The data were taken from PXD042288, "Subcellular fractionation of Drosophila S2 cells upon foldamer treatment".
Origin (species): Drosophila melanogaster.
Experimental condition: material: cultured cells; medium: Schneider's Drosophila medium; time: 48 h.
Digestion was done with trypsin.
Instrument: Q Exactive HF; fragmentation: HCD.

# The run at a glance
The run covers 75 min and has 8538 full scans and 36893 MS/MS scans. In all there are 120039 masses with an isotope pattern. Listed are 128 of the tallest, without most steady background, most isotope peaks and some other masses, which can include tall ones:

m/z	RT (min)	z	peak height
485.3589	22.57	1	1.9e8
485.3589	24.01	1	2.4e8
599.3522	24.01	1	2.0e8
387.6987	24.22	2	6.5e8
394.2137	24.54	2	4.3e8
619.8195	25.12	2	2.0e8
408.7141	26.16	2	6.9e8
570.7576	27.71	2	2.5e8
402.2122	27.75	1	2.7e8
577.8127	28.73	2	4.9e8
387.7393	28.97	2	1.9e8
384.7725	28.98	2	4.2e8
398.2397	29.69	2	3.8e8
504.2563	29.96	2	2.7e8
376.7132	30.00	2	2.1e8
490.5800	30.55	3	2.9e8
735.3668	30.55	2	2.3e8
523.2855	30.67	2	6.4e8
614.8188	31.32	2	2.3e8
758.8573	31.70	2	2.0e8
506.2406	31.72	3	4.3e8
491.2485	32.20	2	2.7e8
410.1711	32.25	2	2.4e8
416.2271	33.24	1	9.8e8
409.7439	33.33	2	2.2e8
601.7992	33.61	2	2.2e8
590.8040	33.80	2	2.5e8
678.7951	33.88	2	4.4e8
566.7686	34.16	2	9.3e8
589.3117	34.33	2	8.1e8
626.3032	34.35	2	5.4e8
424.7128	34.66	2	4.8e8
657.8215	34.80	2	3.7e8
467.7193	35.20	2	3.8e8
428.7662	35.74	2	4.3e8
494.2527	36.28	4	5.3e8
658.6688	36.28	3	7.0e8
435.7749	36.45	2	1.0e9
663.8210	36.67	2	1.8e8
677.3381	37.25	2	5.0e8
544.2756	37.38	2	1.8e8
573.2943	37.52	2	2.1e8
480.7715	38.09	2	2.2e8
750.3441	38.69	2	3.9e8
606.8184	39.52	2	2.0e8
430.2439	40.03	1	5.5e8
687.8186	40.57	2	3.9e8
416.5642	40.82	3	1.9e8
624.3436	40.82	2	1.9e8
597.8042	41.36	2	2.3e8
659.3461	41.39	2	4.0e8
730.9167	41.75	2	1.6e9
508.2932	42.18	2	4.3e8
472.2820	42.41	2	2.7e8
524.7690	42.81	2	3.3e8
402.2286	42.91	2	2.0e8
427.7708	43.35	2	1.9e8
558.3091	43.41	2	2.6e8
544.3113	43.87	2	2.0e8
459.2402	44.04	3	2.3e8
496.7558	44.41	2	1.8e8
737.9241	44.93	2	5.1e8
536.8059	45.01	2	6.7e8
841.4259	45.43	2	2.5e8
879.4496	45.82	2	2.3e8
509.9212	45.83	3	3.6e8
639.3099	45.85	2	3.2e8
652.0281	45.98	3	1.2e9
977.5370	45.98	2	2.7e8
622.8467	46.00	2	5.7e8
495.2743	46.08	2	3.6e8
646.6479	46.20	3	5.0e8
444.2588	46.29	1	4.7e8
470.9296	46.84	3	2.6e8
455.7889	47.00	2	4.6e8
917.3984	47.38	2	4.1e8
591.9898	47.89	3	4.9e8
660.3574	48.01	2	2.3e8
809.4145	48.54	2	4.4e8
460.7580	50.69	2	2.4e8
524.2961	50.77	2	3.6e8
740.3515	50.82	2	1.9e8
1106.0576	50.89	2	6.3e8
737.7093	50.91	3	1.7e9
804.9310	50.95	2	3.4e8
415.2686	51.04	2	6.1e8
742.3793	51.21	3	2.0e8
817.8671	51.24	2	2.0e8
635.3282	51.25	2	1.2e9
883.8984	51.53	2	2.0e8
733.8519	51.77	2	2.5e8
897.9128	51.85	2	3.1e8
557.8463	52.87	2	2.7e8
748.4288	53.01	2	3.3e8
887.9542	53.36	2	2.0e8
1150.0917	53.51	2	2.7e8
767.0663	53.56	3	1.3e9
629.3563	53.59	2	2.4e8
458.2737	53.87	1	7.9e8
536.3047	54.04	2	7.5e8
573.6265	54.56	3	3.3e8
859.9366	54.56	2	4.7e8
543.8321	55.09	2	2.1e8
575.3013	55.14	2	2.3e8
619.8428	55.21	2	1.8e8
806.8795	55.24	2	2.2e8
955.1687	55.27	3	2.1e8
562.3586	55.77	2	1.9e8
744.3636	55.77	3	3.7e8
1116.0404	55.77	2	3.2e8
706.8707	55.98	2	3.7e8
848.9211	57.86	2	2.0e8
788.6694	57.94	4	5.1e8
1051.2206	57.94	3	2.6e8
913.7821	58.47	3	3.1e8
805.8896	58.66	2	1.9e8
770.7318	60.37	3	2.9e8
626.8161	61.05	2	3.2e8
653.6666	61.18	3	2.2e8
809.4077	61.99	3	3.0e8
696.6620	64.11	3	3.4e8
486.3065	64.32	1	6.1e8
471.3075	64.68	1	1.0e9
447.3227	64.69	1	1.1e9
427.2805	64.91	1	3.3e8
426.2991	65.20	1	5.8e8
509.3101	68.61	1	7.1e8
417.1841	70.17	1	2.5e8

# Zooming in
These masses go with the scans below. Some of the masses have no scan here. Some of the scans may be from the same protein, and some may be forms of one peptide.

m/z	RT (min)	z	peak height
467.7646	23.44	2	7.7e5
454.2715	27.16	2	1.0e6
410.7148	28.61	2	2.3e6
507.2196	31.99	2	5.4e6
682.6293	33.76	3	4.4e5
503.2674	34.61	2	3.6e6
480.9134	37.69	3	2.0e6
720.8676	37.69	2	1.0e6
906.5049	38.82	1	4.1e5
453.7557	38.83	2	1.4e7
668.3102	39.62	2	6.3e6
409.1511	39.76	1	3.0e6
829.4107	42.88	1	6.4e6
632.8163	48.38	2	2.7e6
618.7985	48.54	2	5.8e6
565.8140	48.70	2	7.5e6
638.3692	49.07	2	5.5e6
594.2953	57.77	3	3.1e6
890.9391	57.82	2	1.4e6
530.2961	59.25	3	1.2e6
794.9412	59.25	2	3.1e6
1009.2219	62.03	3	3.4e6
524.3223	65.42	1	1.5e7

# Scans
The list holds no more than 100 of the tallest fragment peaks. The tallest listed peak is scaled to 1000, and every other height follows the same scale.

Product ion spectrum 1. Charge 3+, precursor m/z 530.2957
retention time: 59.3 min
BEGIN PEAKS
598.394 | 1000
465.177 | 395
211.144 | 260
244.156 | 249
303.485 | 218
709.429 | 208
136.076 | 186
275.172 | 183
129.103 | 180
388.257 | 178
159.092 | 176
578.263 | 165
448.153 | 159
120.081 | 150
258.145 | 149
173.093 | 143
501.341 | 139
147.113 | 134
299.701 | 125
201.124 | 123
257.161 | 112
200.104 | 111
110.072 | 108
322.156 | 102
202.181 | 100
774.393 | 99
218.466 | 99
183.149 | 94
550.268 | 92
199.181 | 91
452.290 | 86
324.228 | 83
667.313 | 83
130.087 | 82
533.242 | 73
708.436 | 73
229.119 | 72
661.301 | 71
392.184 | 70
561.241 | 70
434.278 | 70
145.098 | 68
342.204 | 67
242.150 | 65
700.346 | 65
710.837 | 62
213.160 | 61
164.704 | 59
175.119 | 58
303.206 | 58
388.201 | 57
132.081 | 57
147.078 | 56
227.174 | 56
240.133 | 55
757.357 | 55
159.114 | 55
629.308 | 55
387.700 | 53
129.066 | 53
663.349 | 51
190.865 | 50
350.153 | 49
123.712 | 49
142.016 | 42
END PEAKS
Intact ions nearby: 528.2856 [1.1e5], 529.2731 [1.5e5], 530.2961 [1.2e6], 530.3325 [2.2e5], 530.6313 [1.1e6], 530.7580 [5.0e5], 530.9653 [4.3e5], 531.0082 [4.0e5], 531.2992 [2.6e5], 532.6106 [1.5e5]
Fragment annotation:
129.103: y1-H2O
130.087: y1-NH3
136.076: Imm-Y
145.098: internal-TA-CO
147.113: y1
159.092: Imm-W
173.093: internal-TA
183.149: internal-PL-CO
199.181: internal-LI-CO
200.104: internal-AQ
201.124: internal-DL-CO
211.144: internal-PL
227.174: internal-LI
229.119: internal-DL
242.150: internal-IQ
257.161: y2-H2O
258.145: y2-NH3
275.172: y2
299.701: y5 2+
322.156: a2
324.228: internal-PLI
342.204: internal-DLI
350.153: b2
388.257: y3
392.184: internal-YDL
452.290: internal-QPLI
465.177: b3
501.341: y4
550.268: a4
578.263: b4
598.394: y5
709.429: y6-NH3
Peptide call: WYDLITAQPLIQK
Est. probability: 99%
Runners-up: none

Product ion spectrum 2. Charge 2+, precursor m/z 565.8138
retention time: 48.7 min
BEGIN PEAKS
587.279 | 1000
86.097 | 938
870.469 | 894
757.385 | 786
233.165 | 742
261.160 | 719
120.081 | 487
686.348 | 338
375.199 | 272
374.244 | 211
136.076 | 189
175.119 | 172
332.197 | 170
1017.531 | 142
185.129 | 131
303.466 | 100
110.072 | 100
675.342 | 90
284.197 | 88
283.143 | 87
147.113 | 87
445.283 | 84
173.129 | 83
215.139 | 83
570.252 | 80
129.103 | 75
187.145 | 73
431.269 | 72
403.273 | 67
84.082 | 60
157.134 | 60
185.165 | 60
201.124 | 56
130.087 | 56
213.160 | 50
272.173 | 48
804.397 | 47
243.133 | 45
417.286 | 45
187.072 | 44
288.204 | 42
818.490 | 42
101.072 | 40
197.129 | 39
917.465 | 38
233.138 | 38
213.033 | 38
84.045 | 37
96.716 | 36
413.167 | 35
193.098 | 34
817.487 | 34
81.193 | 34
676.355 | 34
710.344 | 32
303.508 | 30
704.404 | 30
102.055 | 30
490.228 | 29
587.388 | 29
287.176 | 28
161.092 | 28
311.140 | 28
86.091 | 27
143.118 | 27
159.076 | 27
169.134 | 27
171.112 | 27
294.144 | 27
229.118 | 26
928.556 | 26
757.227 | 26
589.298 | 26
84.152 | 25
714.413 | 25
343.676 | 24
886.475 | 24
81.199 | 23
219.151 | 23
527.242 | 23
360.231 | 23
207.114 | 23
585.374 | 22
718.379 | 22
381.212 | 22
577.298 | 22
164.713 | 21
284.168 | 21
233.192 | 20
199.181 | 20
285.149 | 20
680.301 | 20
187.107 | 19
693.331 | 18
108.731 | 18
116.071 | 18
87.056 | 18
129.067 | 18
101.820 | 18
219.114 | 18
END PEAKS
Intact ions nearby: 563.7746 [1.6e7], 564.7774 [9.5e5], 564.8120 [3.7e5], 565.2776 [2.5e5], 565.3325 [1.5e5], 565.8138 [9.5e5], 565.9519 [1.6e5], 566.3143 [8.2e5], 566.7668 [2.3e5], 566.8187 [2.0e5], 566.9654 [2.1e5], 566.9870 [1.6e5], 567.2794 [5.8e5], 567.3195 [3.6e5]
Fragment annotation:
84.045: Imm-E-H2O
86.097: Imm-L/I
102.055: Imm-E
120.081: Imm-F
143.118: internal-AV-CO
157.134: internal-LA-CO
159.076: internal-DA-CO
169.134: internal-VP-CO
171.112: internal-AV
175.119: y1
185.129: internal-LA
187.072: internal-DA
197.129: internal-VP
233.165: a2
261.160: b2
284.197: internal-LAV
294.144: y5 2+
332.197: internal-FLA
343.676: y6 2+
374.244: b3
375.199: y3
413.167: internal-PDAE
417.286: a4
431.269: internal-FLAV
445.283: b4
490.228: y4
570.252: y5-NH3
587.279: y5
686.348: y6
757.385: y7
870.469: y8
1017.531: y9
Peptide call: IFLAVPDAER
Est. probability: 99%
Runners-up: none

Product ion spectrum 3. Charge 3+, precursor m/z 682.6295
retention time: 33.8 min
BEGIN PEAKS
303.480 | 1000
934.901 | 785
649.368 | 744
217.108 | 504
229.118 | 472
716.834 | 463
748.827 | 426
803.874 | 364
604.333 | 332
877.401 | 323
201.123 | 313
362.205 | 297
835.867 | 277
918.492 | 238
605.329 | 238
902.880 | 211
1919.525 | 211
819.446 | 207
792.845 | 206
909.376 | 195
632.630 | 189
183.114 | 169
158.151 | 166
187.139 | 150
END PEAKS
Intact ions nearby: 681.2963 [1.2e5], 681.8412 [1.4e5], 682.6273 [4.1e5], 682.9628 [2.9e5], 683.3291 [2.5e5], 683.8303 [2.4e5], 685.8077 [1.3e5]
Fragment annotation:
201.123: a2
229.118: b2
649.368: y5
716.834: y12-CH4SO 2+
748.827: y12 2+
803.874: y14-CH4SO 2+
835.867: y14 2+
909.376: y15 2+
Peptide call: IDM[+15.9949]SSPNGC[+58.0055]M[+15.9949]RDPTIYR
Est. probability: 90%
Runners-up: none

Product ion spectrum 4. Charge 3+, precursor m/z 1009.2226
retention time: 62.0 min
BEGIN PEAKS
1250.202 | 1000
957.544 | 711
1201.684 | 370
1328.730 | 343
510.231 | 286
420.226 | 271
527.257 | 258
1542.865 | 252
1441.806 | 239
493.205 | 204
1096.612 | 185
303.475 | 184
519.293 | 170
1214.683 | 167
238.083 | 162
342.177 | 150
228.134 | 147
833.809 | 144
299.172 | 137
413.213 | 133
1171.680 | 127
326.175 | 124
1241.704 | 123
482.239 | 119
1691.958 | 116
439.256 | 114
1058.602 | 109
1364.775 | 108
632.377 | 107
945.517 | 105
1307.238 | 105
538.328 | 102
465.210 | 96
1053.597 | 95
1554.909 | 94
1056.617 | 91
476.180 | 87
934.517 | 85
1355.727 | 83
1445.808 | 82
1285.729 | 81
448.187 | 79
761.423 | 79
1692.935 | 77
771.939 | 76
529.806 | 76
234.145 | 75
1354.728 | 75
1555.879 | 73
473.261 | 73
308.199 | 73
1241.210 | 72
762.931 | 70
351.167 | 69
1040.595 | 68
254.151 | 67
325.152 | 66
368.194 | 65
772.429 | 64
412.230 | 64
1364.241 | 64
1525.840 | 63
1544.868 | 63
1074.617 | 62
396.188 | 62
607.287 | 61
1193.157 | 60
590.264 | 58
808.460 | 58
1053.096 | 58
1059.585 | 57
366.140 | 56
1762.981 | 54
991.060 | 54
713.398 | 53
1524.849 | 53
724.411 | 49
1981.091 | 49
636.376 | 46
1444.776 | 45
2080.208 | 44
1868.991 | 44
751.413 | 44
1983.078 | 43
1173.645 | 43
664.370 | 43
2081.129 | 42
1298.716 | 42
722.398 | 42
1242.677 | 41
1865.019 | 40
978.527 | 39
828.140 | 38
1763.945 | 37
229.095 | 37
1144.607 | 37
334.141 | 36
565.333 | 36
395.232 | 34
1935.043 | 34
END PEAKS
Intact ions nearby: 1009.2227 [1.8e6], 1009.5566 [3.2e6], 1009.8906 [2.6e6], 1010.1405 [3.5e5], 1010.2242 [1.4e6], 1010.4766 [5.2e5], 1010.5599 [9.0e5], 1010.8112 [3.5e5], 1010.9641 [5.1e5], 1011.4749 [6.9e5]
Fragment annotation:
228.134: internal-NL
229.095: internal-NN
234.145: y2
299.172: b3
308.199: internal-PPI
326.175: internal-PVE
342.177: internal-NLN
395.232: internal-PPIS
396.188: b4-NH3
413.213: b4
420.226: y3
439.256: internal-PVEI
510.231: b5-NH3
519.293: y4
527.257: b5
538.328: internal-PVEIV
565.333: internal-PPISGL
607.287: b6-NH3
632.377: y5
761.423: y6
957.544: y8
1053.096: y20 2+
1053.597: y20 2+ isotope
1056.617: y9
1096.612: y21 2+
1144.607: b12-H2O
1193.157: y23-NH3 2+
1201.684: y23 2+
1214.683: y11
1241.210: y24-H2O 2+
1241.704: y24-NH3 2+
1250.202: y24 2+
1298.716: y25-NH3 2+
1307.238: y25 2+
1328.730: y12
1355.727: y26-NH3 2+
1364.241: y26 2+
1441.806: y13
1554.909: y14
1691.958: y15
1762.981: y16
1868.991: b19
1935.043: y18
Peptide call: ANLNNPPISGLATAHLINGTVPVEIVWSK
Est. probability: 99%
Runners-up: none

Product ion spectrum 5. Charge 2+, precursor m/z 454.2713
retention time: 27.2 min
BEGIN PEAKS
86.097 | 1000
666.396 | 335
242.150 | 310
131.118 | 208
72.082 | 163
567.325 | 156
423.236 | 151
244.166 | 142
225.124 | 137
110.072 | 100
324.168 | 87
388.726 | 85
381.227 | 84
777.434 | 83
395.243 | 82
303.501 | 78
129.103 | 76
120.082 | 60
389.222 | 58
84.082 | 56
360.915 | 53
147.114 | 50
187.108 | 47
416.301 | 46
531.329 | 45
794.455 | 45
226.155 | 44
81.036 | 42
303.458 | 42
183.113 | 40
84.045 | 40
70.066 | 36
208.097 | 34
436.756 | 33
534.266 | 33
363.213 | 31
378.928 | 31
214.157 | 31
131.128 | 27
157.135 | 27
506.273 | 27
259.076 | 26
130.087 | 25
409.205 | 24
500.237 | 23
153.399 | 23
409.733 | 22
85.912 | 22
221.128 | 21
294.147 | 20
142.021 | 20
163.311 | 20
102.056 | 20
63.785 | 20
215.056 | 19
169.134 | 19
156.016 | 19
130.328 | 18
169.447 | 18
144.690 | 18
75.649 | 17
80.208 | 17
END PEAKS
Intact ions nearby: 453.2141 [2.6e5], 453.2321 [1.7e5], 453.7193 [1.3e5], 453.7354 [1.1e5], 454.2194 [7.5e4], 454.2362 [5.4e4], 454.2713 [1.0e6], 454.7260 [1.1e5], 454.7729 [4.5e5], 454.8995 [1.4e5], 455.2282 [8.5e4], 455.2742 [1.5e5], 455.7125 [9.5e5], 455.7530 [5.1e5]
Fragment annotation:
70.066: Imm-P
72.082: Imm-V
84.045: Imm-Q-NH3
84.082: Imm-K-NH3
86.097: Imm-L/I
110.072: Imm-H
129.103: y1-H2O
130.087: y1-NH3
147.114: y1
187.108: internal-VS
214.157: a2
225.124: b2-NH3
226.155: y2-H2O
242.150: b2
244.166: y2
324.168: internal-SVH
363.213: y3-H2O
381.227: y3
388.726: y7-H2O 2+
389.222: y7-NH3 2+
423.236: internal-VSVH
567.325: y5
666.396: y6
777.434: y7-NH3
794.455: y7
Peptide call: IQVSVHPK
Est. probability: 99%
Runners-up: none

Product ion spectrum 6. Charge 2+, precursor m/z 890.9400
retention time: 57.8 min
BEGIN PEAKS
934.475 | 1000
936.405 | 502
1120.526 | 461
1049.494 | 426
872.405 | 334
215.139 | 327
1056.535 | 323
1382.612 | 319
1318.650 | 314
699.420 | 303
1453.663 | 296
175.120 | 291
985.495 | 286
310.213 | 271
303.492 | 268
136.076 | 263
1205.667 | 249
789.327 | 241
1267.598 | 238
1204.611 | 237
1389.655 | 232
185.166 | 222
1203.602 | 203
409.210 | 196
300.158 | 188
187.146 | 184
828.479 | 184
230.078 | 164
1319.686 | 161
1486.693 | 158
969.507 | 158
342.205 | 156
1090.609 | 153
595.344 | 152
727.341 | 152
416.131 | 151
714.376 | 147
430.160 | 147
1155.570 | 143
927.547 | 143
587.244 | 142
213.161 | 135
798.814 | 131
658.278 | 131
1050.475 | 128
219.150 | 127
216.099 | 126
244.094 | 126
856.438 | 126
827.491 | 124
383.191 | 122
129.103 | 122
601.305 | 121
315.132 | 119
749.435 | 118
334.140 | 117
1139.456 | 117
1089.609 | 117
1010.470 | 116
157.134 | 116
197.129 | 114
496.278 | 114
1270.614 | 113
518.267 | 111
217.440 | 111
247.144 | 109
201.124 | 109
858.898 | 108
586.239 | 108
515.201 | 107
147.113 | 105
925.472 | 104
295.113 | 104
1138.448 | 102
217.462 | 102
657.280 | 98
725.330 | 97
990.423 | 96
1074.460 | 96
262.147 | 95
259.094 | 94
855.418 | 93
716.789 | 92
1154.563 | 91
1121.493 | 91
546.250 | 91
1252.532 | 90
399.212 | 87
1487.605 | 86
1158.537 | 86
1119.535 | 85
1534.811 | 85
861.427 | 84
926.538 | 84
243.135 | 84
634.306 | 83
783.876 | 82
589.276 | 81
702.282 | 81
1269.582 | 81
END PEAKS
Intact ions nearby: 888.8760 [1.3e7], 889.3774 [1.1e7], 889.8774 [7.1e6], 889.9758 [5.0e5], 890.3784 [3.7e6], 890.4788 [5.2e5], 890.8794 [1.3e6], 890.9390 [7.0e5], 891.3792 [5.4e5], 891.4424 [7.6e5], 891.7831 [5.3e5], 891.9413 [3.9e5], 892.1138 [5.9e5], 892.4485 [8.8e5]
Fragment annotation:
175.120: y1
187.146: a2
197.129: b2-H2O
215.139: b2
300.158: internal-IAD
310.213: b3-H2O
334.140: internal-ADF
399.212: y3
496.278: b5-H2O
546.250: y4
634.306: y10 2+
657.280: y5-H2O
727.341: y12 2+
783.876: y13 2+
872.405: y7-CH4SO
936.405: y7
985.495: y8-CH4SO
1049.494: y8
1056.535: y9-CH4SO
1120.526: y9
1203.602: y10-CH4SO
1204.611: y10-CH4SO isotope
1267.598: y10
1382.612: y11
1389.655: y12-CH4SO
1453.663: y12
Peptide call: LTIADFALFNEM(ox)HSR
Est. probability: 99%
Runners-up: none

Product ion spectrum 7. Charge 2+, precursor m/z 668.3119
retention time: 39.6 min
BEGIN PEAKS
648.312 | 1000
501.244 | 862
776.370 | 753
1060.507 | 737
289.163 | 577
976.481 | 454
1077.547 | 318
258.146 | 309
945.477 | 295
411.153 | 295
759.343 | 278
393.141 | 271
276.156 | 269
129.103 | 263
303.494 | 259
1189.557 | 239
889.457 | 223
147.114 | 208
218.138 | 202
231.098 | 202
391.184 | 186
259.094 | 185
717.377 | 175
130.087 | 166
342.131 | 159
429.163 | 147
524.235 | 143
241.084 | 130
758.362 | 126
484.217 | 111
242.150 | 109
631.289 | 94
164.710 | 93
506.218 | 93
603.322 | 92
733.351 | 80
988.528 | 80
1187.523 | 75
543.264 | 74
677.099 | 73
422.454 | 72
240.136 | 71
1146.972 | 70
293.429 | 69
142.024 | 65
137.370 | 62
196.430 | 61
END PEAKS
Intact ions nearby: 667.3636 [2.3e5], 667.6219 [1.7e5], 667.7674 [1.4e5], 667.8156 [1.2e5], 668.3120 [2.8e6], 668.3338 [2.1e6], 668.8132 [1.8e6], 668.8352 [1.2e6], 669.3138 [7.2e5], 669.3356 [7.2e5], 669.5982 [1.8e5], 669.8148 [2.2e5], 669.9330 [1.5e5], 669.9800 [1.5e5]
Fragment annotation:
231.098: a2
241.084: b2-H2O
242.150: internal-LQ
259.094: b2
289.163: y2
342.131: b3-H2O
429.163: b4-H2O
484.217: y4-NH3
501.244: y4
631.289: y5-NH3
648.312: y5
758.362: y6-H2O
759.343: y6-NH3
776.370: y6
889.457: y7
976.481: y8
1060.507: y9-NH3
1077.547: y9
1189.557: y10-NH3
Peptide call: EETSLQFPDNR
Est. probability: 99%
Runners-up: none

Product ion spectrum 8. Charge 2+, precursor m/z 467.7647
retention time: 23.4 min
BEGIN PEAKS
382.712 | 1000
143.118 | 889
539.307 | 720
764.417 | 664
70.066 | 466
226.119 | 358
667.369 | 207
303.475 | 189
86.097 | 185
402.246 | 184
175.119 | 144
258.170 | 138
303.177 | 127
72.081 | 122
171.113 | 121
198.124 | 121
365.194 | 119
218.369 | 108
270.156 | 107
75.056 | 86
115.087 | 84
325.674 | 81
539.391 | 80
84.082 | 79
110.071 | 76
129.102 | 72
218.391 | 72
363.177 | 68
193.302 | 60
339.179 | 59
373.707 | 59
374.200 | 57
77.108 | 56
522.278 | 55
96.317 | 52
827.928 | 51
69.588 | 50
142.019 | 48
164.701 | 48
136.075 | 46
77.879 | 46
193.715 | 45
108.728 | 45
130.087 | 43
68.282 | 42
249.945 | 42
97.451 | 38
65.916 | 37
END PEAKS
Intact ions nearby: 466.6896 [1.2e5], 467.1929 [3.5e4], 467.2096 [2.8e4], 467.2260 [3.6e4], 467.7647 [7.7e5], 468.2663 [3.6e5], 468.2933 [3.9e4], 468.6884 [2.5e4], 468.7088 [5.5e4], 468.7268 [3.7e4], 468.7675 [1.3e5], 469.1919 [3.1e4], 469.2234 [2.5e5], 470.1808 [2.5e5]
Fragment annotation:
70.066: Imm-P
72.081: Imm-V
86.097: Imm-L/I
110.071: Imm-H
143.118: a2
171.113: b2
175.119: y1
198.124: internal-PQ-CO
226.119: internal-PQ
270.156: y4 2+
303.177: y2
325.674: y5-NH3 2+
363.177: internal-PQH
365.194: internal-QHV
374.200: y6-NH3 2+
382.712: y6 2+
402.246: y3
522.278: y4-NH3
539.307: y4
667.369: y5
764.417: y6
Peptide call: GIPQHVQR
Est. probability: 99%
Runners-up: none

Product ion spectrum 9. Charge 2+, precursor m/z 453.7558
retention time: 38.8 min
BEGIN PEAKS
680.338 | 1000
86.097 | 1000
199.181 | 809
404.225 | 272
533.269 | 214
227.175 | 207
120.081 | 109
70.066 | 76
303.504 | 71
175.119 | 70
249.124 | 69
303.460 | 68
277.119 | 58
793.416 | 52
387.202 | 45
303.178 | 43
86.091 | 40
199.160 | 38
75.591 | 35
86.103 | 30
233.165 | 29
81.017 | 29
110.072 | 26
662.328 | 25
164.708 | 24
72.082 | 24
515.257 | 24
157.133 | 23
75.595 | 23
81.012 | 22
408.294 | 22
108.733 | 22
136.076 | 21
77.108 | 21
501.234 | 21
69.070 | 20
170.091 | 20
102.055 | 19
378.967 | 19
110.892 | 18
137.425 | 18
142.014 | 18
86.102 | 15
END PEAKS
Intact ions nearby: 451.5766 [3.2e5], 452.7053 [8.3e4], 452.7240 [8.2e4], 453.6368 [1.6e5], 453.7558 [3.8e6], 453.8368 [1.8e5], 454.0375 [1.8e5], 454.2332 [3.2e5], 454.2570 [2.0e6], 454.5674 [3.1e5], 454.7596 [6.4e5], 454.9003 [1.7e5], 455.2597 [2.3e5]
Fragment annotation:
86.097: Imm-L/I
102.055: Imm-E
120.081: Imm-F
175.119: y1
199.181: a2
227.175: b2
249.124: internal-FE-CO
277.119: internal-FE
303.178: y3
387.202: y4-NH3
404.225: y4
515.257: y5-H2O
533.269: y5
662.328: y6-H2O
680.338: y6
793.416: y7
Peptide call: LIFETGAR
Est. probability: 99%
Runners-up: none

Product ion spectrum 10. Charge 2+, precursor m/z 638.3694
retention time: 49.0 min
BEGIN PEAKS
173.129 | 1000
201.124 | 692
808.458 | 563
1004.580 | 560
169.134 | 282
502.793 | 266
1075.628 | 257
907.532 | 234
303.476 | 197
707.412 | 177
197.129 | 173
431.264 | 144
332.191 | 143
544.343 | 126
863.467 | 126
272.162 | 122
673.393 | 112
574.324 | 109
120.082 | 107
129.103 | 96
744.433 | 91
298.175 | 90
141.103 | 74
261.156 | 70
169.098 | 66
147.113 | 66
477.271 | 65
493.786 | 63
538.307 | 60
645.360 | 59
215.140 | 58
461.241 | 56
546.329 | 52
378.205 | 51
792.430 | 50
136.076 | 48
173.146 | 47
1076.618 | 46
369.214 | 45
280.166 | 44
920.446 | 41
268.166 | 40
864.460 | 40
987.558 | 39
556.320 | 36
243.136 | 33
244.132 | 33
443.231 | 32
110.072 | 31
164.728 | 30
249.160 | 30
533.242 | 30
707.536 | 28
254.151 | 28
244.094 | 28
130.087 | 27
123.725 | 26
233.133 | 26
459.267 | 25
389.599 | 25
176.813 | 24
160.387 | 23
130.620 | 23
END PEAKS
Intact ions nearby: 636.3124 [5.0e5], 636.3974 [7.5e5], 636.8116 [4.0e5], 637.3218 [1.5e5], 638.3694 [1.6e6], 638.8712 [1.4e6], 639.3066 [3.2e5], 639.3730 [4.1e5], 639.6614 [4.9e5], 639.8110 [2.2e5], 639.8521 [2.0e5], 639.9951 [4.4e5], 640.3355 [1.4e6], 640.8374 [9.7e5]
Fragment annotation:
129.103: y1-H2O
130.087: y1-NH3
136.076: Imm-Y
141.103: internal-AP-CO
147.113: y1
169.098: internal-AP
169.134: internal-PV-CO
173.129: a2
197.129: internal-PV
201.124: b2
244.132: y2-NH3
254.151: b3-H2O
261.156: y2
268.166: internal-APV
272.162: b3
280.166: internal-PVT-H2O
298.175: internal-PVT
332.191: y3
369.214: b4
378.205: internal-TYL
431.264: y4
461.241: internal-PVTY
477.271: internal-VTYL
493.786: y9-H2O 2+
502.793: y9 2+
538.307: y10 2+
544.343: y5
574.324: internal-PVTYL
673.393: internal-PVTYLV
707.412: y6
808.458: y7
907.532: y8
987.558: y9-NH3
1004.580: y9
1075.628: y10
Peptide call: SIAPVTYLVANK
Est. probability: 99%
Runners-up: none

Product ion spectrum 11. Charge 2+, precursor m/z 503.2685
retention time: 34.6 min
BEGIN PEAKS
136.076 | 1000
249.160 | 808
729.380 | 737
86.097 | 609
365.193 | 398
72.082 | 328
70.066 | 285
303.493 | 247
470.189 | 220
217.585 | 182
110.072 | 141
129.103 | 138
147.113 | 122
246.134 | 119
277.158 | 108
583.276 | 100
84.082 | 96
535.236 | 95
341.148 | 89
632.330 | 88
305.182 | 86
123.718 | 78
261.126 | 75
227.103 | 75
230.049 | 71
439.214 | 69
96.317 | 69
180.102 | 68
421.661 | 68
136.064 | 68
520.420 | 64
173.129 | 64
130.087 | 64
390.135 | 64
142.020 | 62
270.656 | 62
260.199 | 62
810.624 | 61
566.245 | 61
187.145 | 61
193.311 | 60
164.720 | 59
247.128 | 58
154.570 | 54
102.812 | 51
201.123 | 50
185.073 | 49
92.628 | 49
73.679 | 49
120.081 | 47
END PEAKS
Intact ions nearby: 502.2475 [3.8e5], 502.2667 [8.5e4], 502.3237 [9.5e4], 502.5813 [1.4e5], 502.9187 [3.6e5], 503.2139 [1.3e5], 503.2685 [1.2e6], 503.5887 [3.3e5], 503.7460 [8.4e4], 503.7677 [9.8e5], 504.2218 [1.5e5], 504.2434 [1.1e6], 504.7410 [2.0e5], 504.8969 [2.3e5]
Fragment annotation:
70.066: Imm-P
84.082: Imm-K-NH3
86.097: Imm-L/I
129.103: y1-H2O
130.087: y1-NH3
136.076: Imm-Y
147.113: y1
227.103: internal-PE
249.160: a2
260.199: y2
277.158: b2
341.148: internal-PEN
365.193: y6 2+
470.189: internal-PENE
583.276: internal-PENEL
632.330: y5
729.380: y6
Peptide call: YLPENELK
Est. probability: 55%
Runners-up: none

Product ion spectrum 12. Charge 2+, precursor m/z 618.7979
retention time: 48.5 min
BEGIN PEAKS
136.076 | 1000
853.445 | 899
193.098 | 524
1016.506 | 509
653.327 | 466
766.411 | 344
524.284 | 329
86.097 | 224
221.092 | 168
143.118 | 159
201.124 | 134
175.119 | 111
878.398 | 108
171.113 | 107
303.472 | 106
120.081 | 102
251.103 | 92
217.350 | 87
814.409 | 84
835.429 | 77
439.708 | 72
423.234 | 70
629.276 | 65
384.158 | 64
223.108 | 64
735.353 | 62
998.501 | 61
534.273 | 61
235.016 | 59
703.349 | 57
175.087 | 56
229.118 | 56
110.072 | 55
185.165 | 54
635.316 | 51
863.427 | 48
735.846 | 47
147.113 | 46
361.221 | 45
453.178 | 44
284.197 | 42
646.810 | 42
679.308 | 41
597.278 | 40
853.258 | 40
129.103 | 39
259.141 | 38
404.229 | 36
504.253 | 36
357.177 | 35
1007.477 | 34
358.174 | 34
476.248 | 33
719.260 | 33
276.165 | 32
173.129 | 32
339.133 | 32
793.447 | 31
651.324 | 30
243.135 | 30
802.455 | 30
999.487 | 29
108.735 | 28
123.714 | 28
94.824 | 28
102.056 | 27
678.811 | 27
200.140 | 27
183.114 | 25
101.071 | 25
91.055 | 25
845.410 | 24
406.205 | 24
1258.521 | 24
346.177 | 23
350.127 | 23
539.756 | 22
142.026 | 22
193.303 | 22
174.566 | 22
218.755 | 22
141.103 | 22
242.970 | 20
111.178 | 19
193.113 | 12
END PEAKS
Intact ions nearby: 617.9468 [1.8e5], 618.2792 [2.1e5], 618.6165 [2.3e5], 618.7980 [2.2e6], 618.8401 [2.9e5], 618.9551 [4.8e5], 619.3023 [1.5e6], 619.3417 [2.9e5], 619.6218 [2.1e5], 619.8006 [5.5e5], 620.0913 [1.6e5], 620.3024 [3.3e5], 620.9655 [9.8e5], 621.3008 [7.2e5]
Fragment annotation:
86.097: Imm-L/I
102.056: Imm-E
120.081: Imm-F
136.076: Imm-Y
173.129: internal-SL-CO
175.119: y1
183.114: internal-SL-H2O
193.098: a2
201.124: internal-SL
221.092: b2
223.108: internal-YS-CO
243.135: internal-LE
251.103: internal-YS
259.141: y2-NH3
276.165: y2
384.158: b3
406.205: y3-NH3
423.234: y3
453.178: b4-H2O
524.284: y4
635.316: y5-H2O
653.327: y5
766.411: y6
835.429: y7-H2O
853.445: y7
998.501: y8-H2O
999.487: y8-NH3
1016.506: y8
Peptide call: GYYSLETFTR
Est. probability: 99%
Runners-up: none

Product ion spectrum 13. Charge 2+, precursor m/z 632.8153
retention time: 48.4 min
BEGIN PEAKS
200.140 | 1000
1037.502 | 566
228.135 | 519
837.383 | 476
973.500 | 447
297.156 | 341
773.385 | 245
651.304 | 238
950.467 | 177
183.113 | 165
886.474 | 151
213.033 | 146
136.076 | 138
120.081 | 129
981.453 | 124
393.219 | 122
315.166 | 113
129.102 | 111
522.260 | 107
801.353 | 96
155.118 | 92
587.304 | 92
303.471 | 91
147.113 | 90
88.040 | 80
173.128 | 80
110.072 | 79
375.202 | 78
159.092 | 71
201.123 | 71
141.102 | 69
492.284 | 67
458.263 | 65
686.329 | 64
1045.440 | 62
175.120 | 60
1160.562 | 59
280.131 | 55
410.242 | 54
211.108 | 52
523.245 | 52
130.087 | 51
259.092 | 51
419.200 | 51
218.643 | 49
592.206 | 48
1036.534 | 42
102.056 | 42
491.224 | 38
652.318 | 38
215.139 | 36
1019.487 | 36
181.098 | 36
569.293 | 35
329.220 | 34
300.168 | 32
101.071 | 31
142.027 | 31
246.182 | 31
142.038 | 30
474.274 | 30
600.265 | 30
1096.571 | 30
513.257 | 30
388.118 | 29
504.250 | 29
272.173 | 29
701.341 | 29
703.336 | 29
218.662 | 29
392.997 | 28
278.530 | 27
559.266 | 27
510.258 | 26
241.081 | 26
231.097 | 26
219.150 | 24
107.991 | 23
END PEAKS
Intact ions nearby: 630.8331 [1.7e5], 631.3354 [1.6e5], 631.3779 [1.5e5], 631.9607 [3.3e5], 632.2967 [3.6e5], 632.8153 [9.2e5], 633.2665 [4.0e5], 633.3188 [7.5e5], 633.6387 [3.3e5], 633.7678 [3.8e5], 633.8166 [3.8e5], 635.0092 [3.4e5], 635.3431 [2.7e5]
Fragment annotation:
102.056: Imm-E
129.102: y1-H2O
130.087: y1-NH3
147.113: y1
159.092: Imm-W
173.128: internal-LS-CO
183.113: internal-LS-H2O
200.140: a2
201.123: internal-LS
211.108: b2-NH3
228.135: b2
231.097: internal-EE-CO
241.081: internal-EE-H2O
246.182: y2
259.092: internal-EE
297.156: b3-H2O
315.166: b3
329.220: y3-CH4SO
393.219: y3
410.242: b4-H2O
458.263: y4-CH4SO
504.250: y4-H2O
522.260: y4
587.304: y5-CH4SO
592.206: internal-WEEM(ox)
651.304: y5
773.385: y6-CH4SO
837.383: y6
886.474: y7-CH4SO
950.467: y7
973.500: y8-CH4SO
1019.487: y8-H2O
1037.502: y8
Peptide call: NLSLWEEM(ox)VK
Est. probability: 99%
Runners-up: none

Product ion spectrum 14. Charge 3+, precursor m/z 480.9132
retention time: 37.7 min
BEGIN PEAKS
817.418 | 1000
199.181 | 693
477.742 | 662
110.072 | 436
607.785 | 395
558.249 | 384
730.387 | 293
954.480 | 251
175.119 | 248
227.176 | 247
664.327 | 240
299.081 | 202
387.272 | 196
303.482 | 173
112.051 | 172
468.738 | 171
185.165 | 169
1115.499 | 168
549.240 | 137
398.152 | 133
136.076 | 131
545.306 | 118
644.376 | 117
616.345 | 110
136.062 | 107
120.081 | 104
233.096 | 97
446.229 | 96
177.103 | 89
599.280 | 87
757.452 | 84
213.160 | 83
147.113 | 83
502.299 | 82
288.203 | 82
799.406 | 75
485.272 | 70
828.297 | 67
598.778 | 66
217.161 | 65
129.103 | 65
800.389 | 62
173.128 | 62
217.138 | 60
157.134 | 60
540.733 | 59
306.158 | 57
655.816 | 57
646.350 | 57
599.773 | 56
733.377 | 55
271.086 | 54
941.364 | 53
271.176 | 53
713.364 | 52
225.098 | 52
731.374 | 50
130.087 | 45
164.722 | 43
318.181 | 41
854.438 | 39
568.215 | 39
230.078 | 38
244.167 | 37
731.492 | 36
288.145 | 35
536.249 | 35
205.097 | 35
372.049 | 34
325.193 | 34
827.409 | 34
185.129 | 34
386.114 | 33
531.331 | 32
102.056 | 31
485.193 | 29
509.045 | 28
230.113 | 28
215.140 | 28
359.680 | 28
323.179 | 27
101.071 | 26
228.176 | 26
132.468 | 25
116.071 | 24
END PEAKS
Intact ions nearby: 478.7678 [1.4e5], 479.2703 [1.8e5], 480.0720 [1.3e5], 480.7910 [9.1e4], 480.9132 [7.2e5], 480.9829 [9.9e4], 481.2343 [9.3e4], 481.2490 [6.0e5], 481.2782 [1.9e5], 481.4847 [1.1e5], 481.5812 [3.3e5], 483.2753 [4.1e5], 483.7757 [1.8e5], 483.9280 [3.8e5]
Fragment annotation:
110.072: Imm-H
175.119: y1
185.165: internal-LV-CO
199.181: a2
213.160: internal-LV
225.098: internal-HS
227.176: b2
230.078: internal-ND
271.086: internal-C[+58.0055]H-CO
271.176: y2-NH3
288.203: y2
299.081: internal-C[+58.0055]H
386.114: internal-C[+58.0055]HS
387.272: y3
398.152: internal-VC[+58.0055]H
468.738: y8-H2O 2+
477.742: y8 2+
485.272: y4-NH3
502.299: y4
549.240: y9-H2O 2+
558.249: y9 2+
598.778: y10-H2O 2+
599.280: y10-H2O 2+ isotope
607.785: y10 2+
616.345: y5
655.816: y11-NH3 2+
664.327: y11 2+
713.364: y6-NH3
730.387: y6
799.406: y7-H2O
800.389: y7-NH3
817.418: y7
954.480: y8
1115.499: y9
Peptide call: LLVC[+58.0055]HSNNDVLR
Est. probability: 90%
Runners-up: none

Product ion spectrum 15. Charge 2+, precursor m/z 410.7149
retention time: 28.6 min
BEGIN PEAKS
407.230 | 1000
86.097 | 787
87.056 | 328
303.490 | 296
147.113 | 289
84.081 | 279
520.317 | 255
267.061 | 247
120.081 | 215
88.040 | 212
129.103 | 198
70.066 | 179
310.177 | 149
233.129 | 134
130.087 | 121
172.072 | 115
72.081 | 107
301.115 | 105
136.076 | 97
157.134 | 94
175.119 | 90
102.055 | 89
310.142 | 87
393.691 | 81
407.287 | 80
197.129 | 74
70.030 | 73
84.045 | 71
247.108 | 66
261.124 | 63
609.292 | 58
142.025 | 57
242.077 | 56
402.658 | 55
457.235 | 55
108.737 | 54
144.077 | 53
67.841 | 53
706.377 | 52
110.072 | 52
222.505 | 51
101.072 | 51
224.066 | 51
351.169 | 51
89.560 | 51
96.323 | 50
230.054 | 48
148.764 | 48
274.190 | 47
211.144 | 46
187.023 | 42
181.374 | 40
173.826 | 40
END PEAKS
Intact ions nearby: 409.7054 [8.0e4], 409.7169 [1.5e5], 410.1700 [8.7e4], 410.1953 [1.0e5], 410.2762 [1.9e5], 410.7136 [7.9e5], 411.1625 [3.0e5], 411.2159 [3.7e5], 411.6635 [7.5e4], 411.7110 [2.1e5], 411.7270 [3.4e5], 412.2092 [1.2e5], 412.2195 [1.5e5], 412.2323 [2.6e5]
Fragment annotation:
70.066: Imm-P
84.045: Imm-E-H2O
84.081: Imm-K-NH3
86.097: Imm-L/I
87.056: a1
102.055: Imm-E
129.103: y1-H2O
130.087: y1-NH3
136.076: Imm-Y
144.077: a2
147.113: y1
172.072: b2
211.144: internal-IP
233.129: internal-PY-CO
261.124: internal-PY
301.115: b3
310.177: y2
407.230: y3
520.317: y4
706.377: y6
Peptide call: NGEIPYK
Est. probability: 99%
Runners-up: none

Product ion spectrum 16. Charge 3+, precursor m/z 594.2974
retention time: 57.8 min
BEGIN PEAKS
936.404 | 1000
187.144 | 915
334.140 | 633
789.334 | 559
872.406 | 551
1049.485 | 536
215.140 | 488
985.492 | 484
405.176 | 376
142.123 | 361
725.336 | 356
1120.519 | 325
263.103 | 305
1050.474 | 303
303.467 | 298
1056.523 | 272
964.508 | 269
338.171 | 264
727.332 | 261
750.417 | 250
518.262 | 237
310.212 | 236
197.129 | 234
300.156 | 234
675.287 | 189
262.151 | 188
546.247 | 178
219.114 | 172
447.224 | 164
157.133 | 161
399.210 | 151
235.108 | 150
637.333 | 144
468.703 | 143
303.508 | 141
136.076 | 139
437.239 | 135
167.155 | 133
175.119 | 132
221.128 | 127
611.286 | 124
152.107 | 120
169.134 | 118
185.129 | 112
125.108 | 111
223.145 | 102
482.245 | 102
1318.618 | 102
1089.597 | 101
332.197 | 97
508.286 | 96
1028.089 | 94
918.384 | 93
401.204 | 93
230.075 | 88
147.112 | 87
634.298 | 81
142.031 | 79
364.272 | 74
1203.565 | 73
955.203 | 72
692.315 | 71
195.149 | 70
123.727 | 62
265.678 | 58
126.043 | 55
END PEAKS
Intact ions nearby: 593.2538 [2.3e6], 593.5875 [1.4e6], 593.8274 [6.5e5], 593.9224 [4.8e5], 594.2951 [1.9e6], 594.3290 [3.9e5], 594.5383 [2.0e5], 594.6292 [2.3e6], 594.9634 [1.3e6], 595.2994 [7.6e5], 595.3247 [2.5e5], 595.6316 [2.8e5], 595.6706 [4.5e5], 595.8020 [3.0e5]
The same neutral mass as scan 6, in a different charge state and at about the same time. Shared peaks include scan 6's y1, y3, y4, y7, y8, y9, y10 2+ and y12 2+.
Fragment annotation:
175.119: y1
187.144: a2
197.129: b2-H2O
215.140: b2
262.151: y2
300.156: internal-IAD
310.212: b3-H2O
332.197: internal-FAL
334.140: internal-ADF
399.210: y3
401.204: internal-TIAD
405.176: internal-ADFA
447.224: internal-IADF
468.703: y7 2+
482.245: y4-CH4SO
546.247: y4
634.298: y10 2+
675.287: y5
725.336: y6-CH4SO
727.332: y12 2+
789.334: y6
872.406: y7-CH4SO
918.384: y7-H2O
936.404: y7
985.492: y8-CH4SO
1049.485: y8
1056.523: y9-CH4SO
1120.519: y9
1318.618: y11-CH4SO
Peptide call: LTIADFALFNEM(ox)HSR
Est. probability: 99%
Runners-up: none

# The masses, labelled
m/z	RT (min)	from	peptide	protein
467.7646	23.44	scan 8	GIPQHVQR	GluProRS
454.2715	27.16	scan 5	IQVSVHPK	GluProRS
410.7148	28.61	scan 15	NGEIPYK	PpV
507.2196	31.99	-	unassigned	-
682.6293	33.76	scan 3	IDM[+15.9949]SSPNGC[+58.0055]M[+15.9949]RDPTIYR	GluProRS
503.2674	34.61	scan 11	YLPENELK (uncertain)	PpV, if the peptide is right
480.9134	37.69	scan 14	LLVC[+58.0055]HSNNDVLR	GluProRS
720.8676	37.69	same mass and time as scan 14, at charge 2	LLVC[+58.0055]HSNNDVLR	GluProRS
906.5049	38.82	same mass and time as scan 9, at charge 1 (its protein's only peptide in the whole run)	LIFETGAR	Srg3 (rests on one peptide)
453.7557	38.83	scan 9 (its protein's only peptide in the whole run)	LIFETGAR	Srg3 (rests on one peptide)
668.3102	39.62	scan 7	EETSLQFPDNR	GluProRS
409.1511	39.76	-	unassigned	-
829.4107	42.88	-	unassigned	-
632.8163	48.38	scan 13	NLSLWEEM(ox)VK	GluProRS
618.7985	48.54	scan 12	GYYSLETFTR	PpV
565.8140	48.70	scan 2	IFLAVPDAER	PpV
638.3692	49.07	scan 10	SIAPVTYLVANK	GluProRS
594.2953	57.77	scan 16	LTIADFALFNEM(ox)HSR	GluProRS
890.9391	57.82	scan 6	LTIADFALFNEM(ox)HSR	GluProRS
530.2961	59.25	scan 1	WYDLITAQPLIQK	GluProRS
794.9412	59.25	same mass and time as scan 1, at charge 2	WYDLITAQPLIQK	GluProRS
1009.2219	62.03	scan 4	ANLNNPPISGLATAHLINGTVPVEIVWSK	GluProRS
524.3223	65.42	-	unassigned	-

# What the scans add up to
- Scans 1, 3, 4, 5, 6, 7, 8, 10, 13, 14 and 16: 10 peptides of Bifunctional glutamate/proline--tRNA ligase (GluProRS, P28668). These scans cover residues 7-58, 104-130, 138-158, 325-334, 348-364 and 534-541 of its 1714 residues.
- Scans 2, 12 and 15: 3 peptides of Serine/threonine-protein phosphatase 6 catalytic subunit (PpV, Q27884). These scans cover residues 84-93, 180-186 and 282-291 of its 303 residues. Scan 11 may belong here too.